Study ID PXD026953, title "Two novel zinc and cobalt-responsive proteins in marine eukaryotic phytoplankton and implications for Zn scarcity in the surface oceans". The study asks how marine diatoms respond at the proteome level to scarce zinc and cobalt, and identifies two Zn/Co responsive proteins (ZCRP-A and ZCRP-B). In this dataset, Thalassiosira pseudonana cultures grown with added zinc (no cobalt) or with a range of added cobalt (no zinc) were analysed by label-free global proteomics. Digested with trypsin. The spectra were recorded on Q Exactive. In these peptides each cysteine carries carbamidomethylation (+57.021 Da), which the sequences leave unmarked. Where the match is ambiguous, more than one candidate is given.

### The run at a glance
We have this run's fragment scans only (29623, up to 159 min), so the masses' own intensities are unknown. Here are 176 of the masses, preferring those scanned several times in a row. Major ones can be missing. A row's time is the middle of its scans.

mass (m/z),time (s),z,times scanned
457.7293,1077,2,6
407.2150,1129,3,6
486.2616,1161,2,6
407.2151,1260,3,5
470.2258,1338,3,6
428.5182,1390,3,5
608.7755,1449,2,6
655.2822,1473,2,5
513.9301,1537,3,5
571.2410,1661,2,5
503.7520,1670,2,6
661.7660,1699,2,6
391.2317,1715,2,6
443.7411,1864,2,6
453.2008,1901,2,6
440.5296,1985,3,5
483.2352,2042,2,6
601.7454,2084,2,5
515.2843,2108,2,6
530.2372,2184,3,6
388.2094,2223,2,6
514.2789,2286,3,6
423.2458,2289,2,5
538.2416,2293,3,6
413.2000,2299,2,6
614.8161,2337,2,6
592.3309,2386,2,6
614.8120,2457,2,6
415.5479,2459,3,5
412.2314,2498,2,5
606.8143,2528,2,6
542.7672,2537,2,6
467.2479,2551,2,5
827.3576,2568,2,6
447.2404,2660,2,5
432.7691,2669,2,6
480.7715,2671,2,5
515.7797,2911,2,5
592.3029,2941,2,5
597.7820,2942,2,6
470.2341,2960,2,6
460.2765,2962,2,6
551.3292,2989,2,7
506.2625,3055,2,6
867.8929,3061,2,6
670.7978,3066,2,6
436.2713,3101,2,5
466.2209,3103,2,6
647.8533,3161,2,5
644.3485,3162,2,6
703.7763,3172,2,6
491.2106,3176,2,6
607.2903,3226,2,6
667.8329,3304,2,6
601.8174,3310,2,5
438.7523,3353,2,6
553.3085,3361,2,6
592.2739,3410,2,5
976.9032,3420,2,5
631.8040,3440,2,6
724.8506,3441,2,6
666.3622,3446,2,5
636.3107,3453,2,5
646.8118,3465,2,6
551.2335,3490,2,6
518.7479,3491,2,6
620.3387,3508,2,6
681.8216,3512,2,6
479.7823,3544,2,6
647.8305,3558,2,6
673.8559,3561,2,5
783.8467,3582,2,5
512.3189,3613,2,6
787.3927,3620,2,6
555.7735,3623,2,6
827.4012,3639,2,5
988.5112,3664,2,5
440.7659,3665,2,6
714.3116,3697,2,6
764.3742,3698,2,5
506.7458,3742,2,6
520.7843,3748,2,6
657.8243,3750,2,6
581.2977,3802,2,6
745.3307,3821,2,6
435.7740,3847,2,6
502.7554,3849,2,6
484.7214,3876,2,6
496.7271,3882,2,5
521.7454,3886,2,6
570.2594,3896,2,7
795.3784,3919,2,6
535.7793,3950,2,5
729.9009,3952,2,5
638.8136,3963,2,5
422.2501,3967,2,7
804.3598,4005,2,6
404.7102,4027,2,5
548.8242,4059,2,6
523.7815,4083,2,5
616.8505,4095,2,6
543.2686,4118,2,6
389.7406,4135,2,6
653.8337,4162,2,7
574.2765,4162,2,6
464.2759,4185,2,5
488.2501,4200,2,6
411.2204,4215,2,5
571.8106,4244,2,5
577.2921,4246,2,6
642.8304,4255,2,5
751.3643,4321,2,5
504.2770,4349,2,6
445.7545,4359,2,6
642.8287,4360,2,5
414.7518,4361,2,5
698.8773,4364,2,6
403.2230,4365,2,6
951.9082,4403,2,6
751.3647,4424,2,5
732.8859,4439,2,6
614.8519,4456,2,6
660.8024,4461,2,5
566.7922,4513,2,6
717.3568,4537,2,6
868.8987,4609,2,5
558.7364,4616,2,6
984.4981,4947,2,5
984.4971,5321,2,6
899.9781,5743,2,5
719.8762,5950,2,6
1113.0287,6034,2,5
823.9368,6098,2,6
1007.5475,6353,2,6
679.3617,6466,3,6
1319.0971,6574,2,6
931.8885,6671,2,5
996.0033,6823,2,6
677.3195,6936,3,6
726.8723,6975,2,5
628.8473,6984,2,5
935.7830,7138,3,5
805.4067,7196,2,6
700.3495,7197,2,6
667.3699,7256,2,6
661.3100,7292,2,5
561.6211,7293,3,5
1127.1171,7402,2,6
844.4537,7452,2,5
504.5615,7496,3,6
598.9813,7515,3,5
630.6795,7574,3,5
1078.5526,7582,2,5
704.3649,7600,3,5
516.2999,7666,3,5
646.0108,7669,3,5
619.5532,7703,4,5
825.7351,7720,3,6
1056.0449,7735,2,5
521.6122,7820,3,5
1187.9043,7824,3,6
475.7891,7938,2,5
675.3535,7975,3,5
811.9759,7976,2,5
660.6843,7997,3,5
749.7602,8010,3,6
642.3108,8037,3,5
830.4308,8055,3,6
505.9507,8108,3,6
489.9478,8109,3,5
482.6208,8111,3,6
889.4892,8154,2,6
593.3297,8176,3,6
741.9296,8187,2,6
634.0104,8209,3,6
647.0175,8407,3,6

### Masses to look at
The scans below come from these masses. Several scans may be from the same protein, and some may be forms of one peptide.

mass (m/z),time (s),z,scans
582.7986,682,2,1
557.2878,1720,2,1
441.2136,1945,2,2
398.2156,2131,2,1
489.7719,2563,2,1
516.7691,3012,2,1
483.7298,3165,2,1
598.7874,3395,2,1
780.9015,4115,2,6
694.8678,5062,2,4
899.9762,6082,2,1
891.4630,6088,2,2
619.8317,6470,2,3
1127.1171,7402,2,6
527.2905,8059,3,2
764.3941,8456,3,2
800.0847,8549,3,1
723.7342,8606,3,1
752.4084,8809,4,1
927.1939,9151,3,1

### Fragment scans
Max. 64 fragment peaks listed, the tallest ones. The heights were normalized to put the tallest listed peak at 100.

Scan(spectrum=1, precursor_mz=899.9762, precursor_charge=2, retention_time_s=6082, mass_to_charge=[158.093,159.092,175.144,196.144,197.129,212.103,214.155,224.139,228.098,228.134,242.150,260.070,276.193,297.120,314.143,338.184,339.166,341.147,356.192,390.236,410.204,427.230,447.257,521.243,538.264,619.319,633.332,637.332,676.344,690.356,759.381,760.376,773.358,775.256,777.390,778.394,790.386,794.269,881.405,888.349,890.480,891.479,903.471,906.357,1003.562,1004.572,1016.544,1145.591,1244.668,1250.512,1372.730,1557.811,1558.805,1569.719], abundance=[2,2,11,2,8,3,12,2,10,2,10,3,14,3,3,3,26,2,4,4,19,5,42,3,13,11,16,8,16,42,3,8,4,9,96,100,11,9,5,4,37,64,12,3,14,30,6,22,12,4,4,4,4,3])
Matches:
* QLNAQVELLNGPNNFK (0.99)
Identified fragments: 214.155 -> a2, 224.139 -> b2-H2O, 242.150 -> b2, 338.184 -> b3-H2O, 339.166 -> b3-NH3, 356.192 -> b3, 410.204 -> b4-NH3, 427.230 -> b4, 538.264 -> b5-NH3, 619.319 -> y5, 637.332 -> b6-NH3, 676.344 -> y6, 773.358 -> y7-NH3, 790.386 -> y7, 903.471 -> y8, 1016.544 -> y9, 1145.591 -> y10, 1244.668 -> y11, 1372.730 -> y12, 1557.811 -> y14, 1558.805 -> y14 iso1

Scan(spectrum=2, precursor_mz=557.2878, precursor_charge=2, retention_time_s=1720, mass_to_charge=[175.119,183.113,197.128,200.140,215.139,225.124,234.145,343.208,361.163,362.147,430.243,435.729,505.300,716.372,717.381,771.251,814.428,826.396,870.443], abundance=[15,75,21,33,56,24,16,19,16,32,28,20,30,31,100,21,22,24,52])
Matches:
* ELGPGTQSPAR picked at isotope +1 (0.99)
Identified fragments: 175.119 -> y1, 215.139 -> a2, 225.124 -> b2-H2O, 343.208 -> y3, 430.243 -> y4, 435.729 -> y9++, 716.372 -> y7, 717.381 -> y7 iso1, 870.443 -> y9

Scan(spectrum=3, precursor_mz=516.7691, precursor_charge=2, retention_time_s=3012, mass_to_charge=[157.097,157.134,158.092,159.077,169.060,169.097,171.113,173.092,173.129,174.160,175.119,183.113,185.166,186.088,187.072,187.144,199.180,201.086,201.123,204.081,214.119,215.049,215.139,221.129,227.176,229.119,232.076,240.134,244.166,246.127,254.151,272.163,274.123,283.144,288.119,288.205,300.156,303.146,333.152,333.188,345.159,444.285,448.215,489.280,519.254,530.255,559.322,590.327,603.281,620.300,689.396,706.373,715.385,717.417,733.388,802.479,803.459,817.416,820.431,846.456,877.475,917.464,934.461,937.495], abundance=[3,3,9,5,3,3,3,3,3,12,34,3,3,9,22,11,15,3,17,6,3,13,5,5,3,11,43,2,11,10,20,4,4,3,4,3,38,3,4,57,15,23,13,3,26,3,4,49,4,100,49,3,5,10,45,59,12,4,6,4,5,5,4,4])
Matches:
* ADLLTAN(deam)TGR (0.99)
Identified fragments: 158.092 -> y1-NH3, 159.077 -> a2, 169.060 -> b2-H2O, 173.092 -> internal TA, 175.119 -> y1, 187.072 -> b2, 187.144 -> internal LT-CO, 199.180 -> internal LL-CO, 201.123 -> internal DL-CO, 215.139 -> internal LT, 227.176 -> internal LL, 229.119 -> internal DL, 272.163 -> a3, 288.119 -> internal TAN(deam), 300.156 -> b3, 333.188 -> y3, 448.215 -> y4, 519.254 -> y5, 603.281 -> y6-NH3, 620.300 -> y6, 733.388 -> y7

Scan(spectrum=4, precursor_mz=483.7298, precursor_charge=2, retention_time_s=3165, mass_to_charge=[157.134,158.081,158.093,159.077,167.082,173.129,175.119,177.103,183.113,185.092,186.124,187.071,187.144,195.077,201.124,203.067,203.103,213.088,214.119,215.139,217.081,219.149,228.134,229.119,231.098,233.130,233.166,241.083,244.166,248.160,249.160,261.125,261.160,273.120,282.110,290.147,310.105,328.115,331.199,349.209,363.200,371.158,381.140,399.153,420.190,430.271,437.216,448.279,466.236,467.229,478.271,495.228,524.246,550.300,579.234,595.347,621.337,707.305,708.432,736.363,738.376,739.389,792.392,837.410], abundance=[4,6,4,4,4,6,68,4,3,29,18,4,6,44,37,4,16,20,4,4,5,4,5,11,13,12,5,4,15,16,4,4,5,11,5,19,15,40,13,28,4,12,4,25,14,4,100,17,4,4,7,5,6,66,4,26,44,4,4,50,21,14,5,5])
Matches:
* ETDAIFDR (0.99)
Identified fragments: 158.093 -> y1-NH3, 159.077 -> internal DA-CO, 175.119 -> y1, 187.071 -> internal DA, 203.103 -> a2, 213.088 -> b2-H2O, 217.081 -> internal TD, 231.098 -> b2, 233.166 -> internal IF-CO, 261.160 -> internal IF, 273.120 -> y2-NH3, 290.147 -> y2, 328.115 -> b3-H2O, 399.153 -> b4-H2O, 420.190 -> y3-NH3, 437.216 -> y3, 550.300 -> y4, 621.337 -> y5, 736.363 -> y6, 837.410 -> y7

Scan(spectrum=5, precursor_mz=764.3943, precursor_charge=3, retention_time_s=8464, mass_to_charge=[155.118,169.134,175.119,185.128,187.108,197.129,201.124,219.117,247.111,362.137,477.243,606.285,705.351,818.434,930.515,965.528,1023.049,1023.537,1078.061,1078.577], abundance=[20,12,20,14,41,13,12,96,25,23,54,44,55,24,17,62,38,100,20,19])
Matches:
* M(ox)VDALEERPVVAFIVEGSSAR (0.90)
Identified fragments: 169.134 -> internal PV-CO, 175.119 -> y1, 185.128 -> internal AL, 197.129 -> internal PV, 219.117 -> a2, 247.111 -> b2, 362.137 -> b3, 477.243 -> y5, 606.285 -> y6, 705.351 -> y7, 818.434 -> y8, 965.528 -> y18++, 1023.049 -> y19++

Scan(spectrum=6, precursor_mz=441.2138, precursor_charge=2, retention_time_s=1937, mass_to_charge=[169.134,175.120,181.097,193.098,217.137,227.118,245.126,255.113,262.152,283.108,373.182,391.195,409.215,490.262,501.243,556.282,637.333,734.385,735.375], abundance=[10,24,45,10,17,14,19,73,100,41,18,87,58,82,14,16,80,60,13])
Matches:
* M(ox)PFVESR (0.99)
Identified fragments: 175.120 -> y1, 181.097 -> b2-CH4SO, 245.126 -> y2-NH3, 262.152 -> y2, 373.182 -> y3-H2O, 391.195 -> y3, 409.215 -> prec-CH4SO++, 490.262 -> y4, 556.282 -> b5-CH4SO, 637.333 -> y5, 734.385 -> y6

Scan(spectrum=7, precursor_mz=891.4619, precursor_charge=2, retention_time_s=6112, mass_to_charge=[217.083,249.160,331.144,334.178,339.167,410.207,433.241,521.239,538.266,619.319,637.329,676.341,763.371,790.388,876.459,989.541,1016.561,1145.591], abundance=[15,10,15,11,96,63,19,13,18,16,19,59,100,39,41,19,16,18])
Relative to scan 1, this peptide measures about 17.03 Da lighter. The peaks in common include scan 1's y5, y6, y7, y9 and y10. Shifted by that mass: scan 1's b3 to 339.167, b4 to 410.207.
Matches:
* (pyro)-QLNAQVELLNGPNNFK (0.99)
Identified fragments: 339.167 -> b3, 410.207 -> b4, 521.239 -> b5-NH3, 538.266 -> b5, 619.319 -> y5, 637.329 -> b6, 676.341 -> y6, 790.388 -> y7, 1016.561 -> y9, 1145.591 -> y10

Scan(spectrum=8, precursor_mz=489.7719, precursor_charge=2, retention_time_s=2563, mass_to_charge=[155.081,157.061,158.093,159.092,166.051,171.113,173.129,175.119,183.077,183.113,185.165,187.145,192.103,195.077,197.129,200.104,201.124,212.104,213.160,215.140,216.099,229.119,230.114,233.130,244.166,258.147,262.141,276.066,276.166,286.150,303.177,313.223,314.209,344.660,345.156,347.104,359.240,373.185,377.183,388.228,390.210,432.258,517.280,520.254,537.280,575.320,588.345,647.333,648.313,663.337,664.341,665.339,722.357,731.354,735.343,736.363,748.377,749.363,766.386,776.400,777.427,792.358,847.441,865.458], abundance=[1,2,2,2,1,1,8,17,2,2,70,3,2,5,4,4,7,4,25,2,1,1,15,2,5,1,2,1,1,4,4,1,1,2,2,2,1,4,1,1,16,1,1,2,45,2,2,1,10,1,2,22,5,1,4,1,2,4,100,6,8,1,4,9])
Matches:
* LVTQFSQR (0.99)
Identified fragments: 158.093 -> y1-NH3, 173.129 -> internal VT-CO, 175.119 -> y1, 183.113 -> internal VT-H2O, 185.165 -> a2, 201.124 -> internal VT, 212.104 -> internal TQ-H2O, 213.160 -> b2, 216.099 -> internal SQ, 230.114 -> internal TQ, 286.150 -> y2-NH3, 303.177 -> y2, 314.209 -> b3, 373.185 -> y3-NH3, 377.183 -> internal TQF, 390.210 -> y3, 520.254 -> y4-NH3, 537.280 -> y4, 647.333 -> y5-H2O, 648.313 -> y5-NH3, 665.339 -> y5, 748.377 -> y6-H2O, 749.363 -> y6-NH3, 766.386 -> y6, 847.441 -> y7-H2O, 865.458 -> y7

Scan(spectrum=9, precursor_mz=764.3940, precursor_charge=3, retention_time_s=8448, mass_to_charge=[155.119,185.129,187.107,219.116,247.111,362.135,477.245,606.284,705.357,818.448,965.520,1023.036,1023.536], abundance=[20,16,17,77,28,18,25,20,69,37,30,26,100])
The same precursor as scan 5 and at about the same time. Recurring here: that scan's b2, b3, y5, y6, y7, y8 and y19++.
Matches:
* M(ox)VDALEERPVVAFIVEGSSAR (0.90)
Identified fragments: 185.129 -> internal AL, 219.116 -> a2, 247.111 -> b2, 362.135 -> b3, 477.245 -> y5, 606.284 -> y6, 705.357 -> y7, 818.448 -> y8, 965.520 -> y9, 1023.036 -> y19++

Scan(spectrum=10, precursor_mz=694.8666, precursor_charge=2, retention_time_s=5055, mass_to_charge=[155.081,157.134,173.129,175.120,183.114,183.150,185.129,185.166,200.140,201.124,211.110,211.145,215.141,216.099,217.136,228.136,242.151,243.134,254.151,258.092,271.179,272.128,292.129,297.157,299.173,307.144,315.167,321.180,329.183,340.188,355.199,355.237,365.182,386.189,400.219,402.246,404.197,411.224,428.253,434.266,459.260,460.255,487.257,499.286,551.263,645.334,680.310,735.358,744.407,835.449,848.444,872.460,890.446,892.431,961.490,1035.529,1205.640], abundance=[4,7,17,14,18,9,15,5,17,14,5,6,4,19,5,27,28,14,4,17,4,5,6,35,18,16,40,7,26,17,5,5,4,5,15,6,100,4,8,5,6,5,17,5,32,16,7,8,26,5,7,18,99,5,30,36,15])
Matches:
* VTNLAPLEFPCK (0.99)
Identified fragments: 157.134 -> internal LA-CO, 173.129 -> a2, 183.114 -> b2-H2O, 183.150 -> internal PL-CO, 185.129 -> internal LA, 200.140 -> internal NL-CO, 201.124 -> b2, 211.145 -> internal PL, 215.141 -> internal LE-CO, 216.099 -> internal TN, 228.136 -> internal NL, 243.134 -> internal LE, 258.092 -> internal PC, 297.157 -> b3-H2O, 299.173 -> internal NLA, 307.144 -> y2, 315.167 -> b3, 329.183 -> internal TNL, 340.188 -> internal PLE, 386.189 -> y3-H2O, 400.219 -> internal TNLA, 404.197 -> y3, 411.224 -> b4-NH3, 428.253 -> b4, 487.257 -> internal PLEF, 499.286 -> b5, 551.263 -> y4, 645.334 -> y11++, 680.310 -> y5, 890.446 -> y7, 961.490 -> y8

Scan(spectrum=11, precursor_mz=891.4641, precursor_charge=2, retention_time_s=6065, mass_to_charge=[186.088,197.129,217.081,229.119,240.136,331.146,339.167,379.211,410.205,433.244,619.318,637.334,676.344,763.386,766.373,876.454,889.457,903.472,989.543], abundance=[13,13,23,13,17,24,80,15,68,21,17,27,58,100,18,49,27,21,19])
Same precursor as scan 7. Recurring here: scan 7's b3, b4, b6, y5 and y6.
Matches:
* (pyro)-QLNAQVELLNGPNNFK (0.90)
Identified fragments: 186.088 -> internal NA, 197.129 -> a2, 229.119 -> internal VE, 339.167 -> b3, 410.205 -> b4, 619.318 -> y5, 637.334 -> b6, 676.344 -> y6, 766.373 -> b7, 903.472 -> y8

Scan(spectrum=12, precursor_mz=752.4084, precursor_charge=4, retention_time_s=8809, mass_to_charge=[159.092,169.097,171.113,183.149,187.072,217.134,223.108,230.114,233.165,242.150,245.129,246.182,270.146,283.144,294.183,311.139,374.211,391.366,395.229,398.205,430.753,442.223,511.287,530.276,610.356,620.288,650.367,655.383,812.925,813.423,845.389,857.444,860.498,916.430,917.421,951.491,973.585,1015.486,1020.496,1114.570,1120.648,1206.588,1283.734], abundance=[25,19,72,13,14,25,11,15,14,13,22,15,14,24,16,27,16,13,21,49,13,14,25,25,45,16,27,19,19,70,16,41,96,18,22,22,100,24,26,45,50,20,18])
Matches:
* EGPRPLPLLFYVPATQIVVAEGEHM(ox)VK (0.98)
Identified fragments: 169.097 -> internal PA, 171.113 -> internal VA, 187.072 -> b2, 230.114 -> internal TQ, 242.150 -> internal QI, 246.182 -> y2, 270.146 -> internal PAT, 283.144 -> internal FY-CO, 311.139 -> internal FY, 374.211 -> b7++, 398.205 -> internal PATQ, 430.753 -> b8++, 511.287 -> internal PATQI, 530.276 -> y4, 610.356 -> internal PATQIV, 650.367 -> b6, 812.925 -> y15++, 845.389 -> y7, 860.498 -> b8, 916.430 -> y8, 951.491 -> y9-CH4SO, 973.585 -> b9, 1015.486 -> y9, 1114.570 -> y10, 1120.648 -> b10, 1283.734 -> b11

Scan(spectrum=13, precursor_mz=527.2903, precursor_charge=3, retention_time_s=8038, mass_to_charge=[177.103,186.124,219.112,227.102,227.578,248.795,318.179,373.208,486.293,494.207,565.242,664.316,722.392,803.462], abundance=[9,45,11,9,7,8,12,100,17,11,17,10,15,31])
Matches:
* FAQM(ox)AVLGFIIPEK (0.99)
Identified fragments: 219.112 -> b2, 227.102 -> internal PE, 318.179 -> internal LGF, 373.208 -> y3, 486.293 -> y4, 494.207 -> b4, 565.242 -> b5, 664.316 -> b6, 803.462 -> y7

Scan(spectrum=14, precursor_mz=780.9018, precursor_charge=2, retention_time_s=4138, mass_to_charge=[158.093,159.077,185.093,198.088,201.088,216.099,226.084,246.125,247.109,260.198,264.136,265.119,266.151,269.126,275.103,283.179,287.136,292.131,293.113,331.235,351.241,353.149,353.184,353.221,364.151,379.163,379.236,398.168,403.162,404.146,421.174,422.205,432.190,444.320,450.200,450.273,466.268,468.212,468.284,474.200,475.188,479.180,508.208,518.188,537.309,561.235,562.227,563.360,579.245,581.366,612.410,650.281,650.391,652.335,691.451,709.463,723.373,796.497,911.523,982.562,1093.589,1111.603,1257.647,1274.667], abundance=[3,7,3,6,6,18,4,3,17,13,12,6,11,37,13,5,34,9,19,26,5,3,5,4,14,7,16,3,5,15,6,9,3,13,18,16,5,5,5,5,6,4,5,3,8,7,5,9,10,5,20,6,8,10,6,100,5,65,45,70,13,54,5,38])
Matches:
* ASQYEADSPPALALK (0.99)
Identified fragments: 159.077 -> b2, 185.093 -> internal SP, 198.088 -> internal SQ-H2O, 201.088 -> internal EA, 216.099 -> internal SQ, 260.198 -> y2, 264.136 -> internal QY-CO, 265.119 -> internal YE-CO, 266.151 -> internal PPA, 269.126 -> b3-H2O, 275.103 -> internal YE-H2O, 287.136 -> b3, 292.131 -> internal QY, 293.113 -> internal YE, 331.235 -> y3, 353.184 -> internal SPPA, 353.221 -> internal PALA, 364.151 -> internal YEA, 379.163 -> internal SQY, 379.236 -> internal PPAL, 403.162 -> internal QYE-H2O, 421.174 -> internal QYE, 422.205 -> a4, 432.190 -> b4-H2O, 444.320 -> y4, 450.200 -> b4, 450.273 -> internal PPALA, 479.180 -> internal YEAD, 508.208 -> internal SQYE, 561.235 -> b5-H2O, 563.360 -> internal PPALAL, 579.245 -> b5, 612.410 -> y6, 650.281 -> b6, 709.463 -> y7, 796.497 -> y8, 911.523 -> y9, 982.562 -> y10, 1093.589 -> y11-H2O, 1111.603 -> y11, 1257.647 -> y12-NH3, 1274.667 -> y12

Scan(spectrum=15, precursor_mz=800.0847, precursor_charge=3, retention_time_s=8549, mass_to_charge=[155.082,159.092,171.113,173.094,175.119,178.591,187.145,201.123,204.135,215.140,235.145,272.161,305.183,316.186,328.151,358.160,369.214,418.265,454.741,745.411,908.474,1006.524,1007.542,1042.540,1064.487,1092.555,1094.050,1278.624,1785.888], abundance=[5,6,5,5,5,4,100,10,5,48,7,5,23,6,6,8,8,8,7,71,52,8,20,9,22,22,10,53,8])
Matches:
* TLTAVQDAVLEDIVYPTEITGK + a sodium ion in place of a proton (+21.982 Da) (site open) (0.40)
Identified fragments: 155.082 -> internal TA-H2O, 171.113 -> internal AV, 173.094 -> internal TA, 187.145 -> a2, 201.123 -> y4-NH3++, 204.135 -> y2, 215.140 -> b2, 272.161 -> internal TAV, 305.183 -> y3, 316.186 -> b3, 328.151 -> internal PTE, 358.160 -> internal LED, 369.214 -> b4-H2O, 418.265 -> y4, 454.741 -> y8++, 745.411 -> y7, 908.474 -> y8, 1006.524 -> y18++, 1007.542 -> y9, 1092.555 -> y20++, 1278.624 -> b12

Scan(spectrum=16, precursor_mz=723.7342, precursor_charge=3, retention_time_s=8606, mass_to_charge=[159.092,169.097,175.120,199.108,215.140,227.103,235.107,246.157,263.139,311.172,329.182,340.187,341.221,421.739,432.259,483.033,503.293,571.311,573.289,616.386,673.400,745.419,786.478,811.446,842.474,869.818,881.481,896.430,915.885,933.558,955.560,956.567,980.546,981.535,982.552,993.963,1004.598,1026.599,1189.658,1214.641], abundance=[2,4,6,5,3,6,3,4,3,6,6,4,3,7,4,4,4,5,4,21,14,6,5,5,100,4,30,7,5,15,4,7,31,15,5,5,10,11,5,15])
Matches:
* KEVVDPAAAVYAIPELASLGR (0.99)
Identified fragments: 169.097 -> internal PA, 175.120 -> y1, 199.108 -> internal PE-CO, 227.103 -> internal PE, 235.107 -> internal YA, 263.139 -> internal VY, 311.172 -> internal PAAA, 329.182 -> internal ASLG, 340.187 -> b3-NH3, 421.739 -> y8++, 432.259 -> y4, 503.293 -> y5, 571.311 -> b5, 616.386 -> y6, 745.419 -> y7, 842.474 -> y8, 881.481 -> b9, 955.560 -> y9, 980.546 -> b10, 1026.599 -> y10, 1189.658 -> y11, 1214.641 -> b12

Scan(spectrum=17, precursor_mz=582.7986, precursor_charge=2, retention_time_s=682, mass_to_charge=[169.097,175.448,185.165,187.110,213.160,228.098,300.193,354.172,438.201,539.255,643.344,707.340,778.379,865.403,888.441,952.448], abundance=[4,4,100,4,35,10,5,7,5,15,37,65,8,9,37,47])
Matches:
* LVSSAPATGM(ox)SK (0.99)
Identified fragments: 169.097 -> internal AP, 185.165 -> a2, 213.160 -> b2, 300.193 -> b3, 354.172 -> y7++, 438.201 -> y4, 539.255 -> y5, 643.344 -> y7-CH4SO, 707.340 -> y7, 778.379 -> y8, 865.403 -> y9, 888.441 -> y10-CH4SO, 952.448 -> y10

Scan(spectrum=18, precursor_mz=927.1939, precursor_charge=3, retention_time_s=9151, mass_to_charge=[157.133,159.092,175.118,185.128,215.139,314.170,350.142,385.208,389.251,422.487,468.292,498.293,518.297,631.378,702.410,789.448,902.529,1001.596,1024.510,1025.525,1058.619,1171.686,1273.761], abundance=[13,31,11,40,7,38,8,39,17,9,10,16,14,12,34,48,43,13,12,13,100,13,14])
Matches:
* ALEAINTDPVWLALTLGVISALETLR (0.99)
Identified fragments: 157.133 -> a2, 159.092 -> imm. W, 175.118 -> y1, 185.128 -> b2, 215.139 -> internal LT, 314.170 -> b3, 385.208 -> b4, 389.251 -> y3, 498.293 -> b5, 518.297 -> y4, 631.378 -> y5, 702.410 -> y6, 789.448 -> y7, 902.529 -> y8, 1001.596 -> y9, 1058.619 -> y10, 1171.686 -> y11

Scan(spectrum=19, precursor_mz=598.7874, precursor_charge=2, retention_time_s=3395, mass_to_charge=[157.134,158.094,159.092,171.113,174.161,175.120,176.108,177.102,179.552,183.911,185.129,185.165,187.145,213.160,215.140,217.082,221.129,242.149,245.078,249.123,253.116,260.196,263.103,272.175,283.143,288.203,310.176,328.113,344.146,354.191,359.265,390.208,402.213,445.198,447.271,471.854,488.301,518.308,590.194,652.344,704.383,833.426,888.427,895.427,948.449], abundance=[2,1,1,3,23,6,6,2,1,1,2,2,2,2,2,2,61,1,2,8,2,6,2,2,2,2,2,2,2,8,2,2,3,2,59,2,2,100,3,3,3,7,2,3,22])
Matches:
* TFDETDEVIK (0.99)
Identified fragments: 221.129 -> a2, 249.123 -> b2, 260.196 -> y2, 344.146 -> internal DEV, 359.265 -> y3, 488.301 -> y4, 704.383 -> y6, 833.426 -> y7, 948.449 -> y8

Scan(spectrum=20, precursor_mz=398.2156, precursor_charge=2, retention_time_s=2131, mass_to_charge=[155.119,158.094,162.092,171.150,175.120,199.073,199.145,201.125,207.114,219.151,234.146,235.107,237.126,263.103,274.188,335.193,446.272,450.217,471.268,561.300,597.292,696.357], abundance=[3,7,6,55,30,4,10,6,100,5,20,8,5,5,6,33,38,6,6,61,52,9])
Matches:
* VVFDTSK (0.99)
Identified fragments: 171.150 -> a2, 199.145 -> b2, 234.146 -> y2, 335.193 -> y3, 450.217 -> y4, 597.292 -> y5, 696.357 -> y6

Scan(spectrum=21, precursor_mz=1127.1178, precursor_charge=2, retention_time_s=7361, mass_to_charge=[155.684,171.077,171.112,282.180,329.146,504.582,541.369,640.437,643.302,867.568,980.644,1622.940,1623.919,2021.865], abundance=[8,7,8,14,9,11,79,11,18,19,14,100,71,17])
Matches:
* AVSTSANPSESEIIINVPLALK (0.90)
Identified fragments: 171.112 -> b2, 282.180 -> internal PLA, 541.369 -> y5, 640.437 -> y6, 867.568 -> y8, 980.644 -> y9, 1622.940 -> y15

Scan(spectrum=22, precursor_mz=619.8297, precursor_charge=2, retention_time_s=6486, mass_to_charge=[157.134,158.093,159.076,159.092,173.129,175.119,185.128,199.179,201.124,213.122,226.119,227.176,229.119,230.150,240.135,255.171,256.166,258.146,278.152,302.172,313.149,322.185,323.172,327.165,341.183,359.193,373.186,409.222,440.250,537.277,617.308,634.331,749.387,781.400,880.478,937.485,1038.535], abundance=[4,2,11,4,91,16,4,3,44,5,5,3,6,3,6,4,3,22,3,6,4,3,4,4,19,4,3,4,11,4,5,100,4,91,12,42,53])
Matches:
* SLTGSIDSRRF (0.35)
Identified fragments: 159.076 -> internal TG, 173.129 -> a2, 201.124 -> b2, 229.119 -> internal ID, 240.135 -> internal GSI-H2O, 258.146 -> internal GSI, 302.172 -> b3, 322.185 -> y2, 341.183 -> b4-H2O, 359.193 -> b4, 937.485 -> y8, 1038.535 -> y9

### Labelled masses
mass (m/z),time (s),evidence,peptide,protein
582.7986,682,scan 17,LVSSAPATGM(ox)SK,"2-oxoglutarate dehydrogenase, mitochondrial (B8CBX3)"
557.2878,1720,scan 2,ELGPGTQSPAR picked at isotope +1,COP4
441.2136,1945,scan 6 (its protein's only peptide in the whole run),M(ox)PFVESR,GDCT (rests on one peptide)
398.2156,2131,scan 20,VVFDTSK,GFS1
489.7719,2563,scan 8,LVTQFSQR,COP4
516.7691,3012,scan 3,ADLLTAN(deam)TGR,Uncharacterized protein (B8CAG8)
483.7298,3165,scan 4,ETDAIFDR,GFS1
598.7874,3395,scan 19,TFDETDEVIK,"2-oxoglutarate dehydrogenase, mitochondrial (B8CBX3)"
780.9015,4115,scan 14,ASQYEADSPPALALK,psaF
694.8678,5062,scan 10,VTNLAPLEFPCK,Uncharacterized protein (B8CAG8)
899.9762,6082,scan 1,QLNAQVELLNGPNNFK,Uncharacterized protein (B8CAG8)
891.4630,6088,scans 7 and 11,(pyro)-QLNAQVELLNGPNNFK,Uncharacterized protein (B8CAG8)
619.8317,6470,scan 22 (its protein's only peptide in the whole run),SLTGSIDSRRF (only a guess),"Regulator of nonsense transcripts 1 (A0AAD3DBU3), if the peptide is right (rests on one peptide)"
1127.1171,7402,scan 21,AVSTSANPSESEIIINVPLALK,psaF
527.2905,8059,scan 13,FAQM(ox)AVLGFIIPEK,Fucoxanthin chlorophyll a/c protein-LI818 clade (B5YLU3)
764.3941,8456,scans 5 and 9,M(ox)VDALEERPVVAFIVEGSSAR,PDZ domain-containing protein (B8CDH9)
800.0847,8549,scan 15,TLTAVQDAVLEDIVYPTEITGK + a sodium ion in place of a proton (+21.982 Da) (site open) (only a guess),"RS7, if the peptide is right"
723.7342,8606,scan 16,KEVVDPAAAVYAIPELASLGR,COP4
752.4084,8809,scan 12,EGPRPLPLLFYVPATQIVVAEGEHM(ox)VK,PDZ domain-containing protein (B8CDH9)
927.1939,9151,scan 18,ALEAINTDPVWLALTLGVISALETLR,Fucoxanthin chlorophyll a/c protein-LI818 clade (B5YLU3)

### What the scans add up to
- Scans 1, 3, 7, 10 and 11: 3 peptides of Uncharacterized protein (THAPSDRAFT_24512, B8CAG8, Thalassiosira pseudonana). These scans cover residues 148-157, 186-201 and 231-242 of its 248 residues.
- Scans 2, 8 and 16: 3 peptides of Coatomer subunit gamma (COP4, B8CB37, Thalassiosira pseudonana). These scans cover residues 246-253, 495-505 and 638-658 of its 908 residues.
- Scans 4 and 20: 2 peptides of GDP-L-fucose synthase (GFS1, B8CFU3, Thalassiosira pseudonana). These scans cover residues 56-63 and 272-278 of its 324 residues.
- Scans 5, 9 and 12: 2 peptides of PDZ domain-containing protein (THAPSDRAFT_10189, B8CDH9, Thalassiosira pseudonana). These scans cover residues 454-474 and 504-530 of its 692 residues.
- Scans 13 and 18: 2 peptides of Fucoxanthin chlorophyll a/c protein-LI818 clade (Lhcx6_1, B5YLU3, Thalassiosira pseudonana). These scans cover residues 72-85 and 103-128 of its 199 residues.
- Scans 14 and 21: 2 peptides of Photosystem I reaction center subunit III (psaF, A0T0V0, Thalassiosira pseudonana). These scans cover residues 53-67 and 131-152 of its 185 residues.
- Scans 17 and 19: 2 peptides of 2-oxoglutarate dehydrogenase, mitochondrial (THAPSDRAFT_269718, B8CBX3, Thalassiosira pseudonana). These scans cover residues 876-885 and 985-996 of its 1015 residues.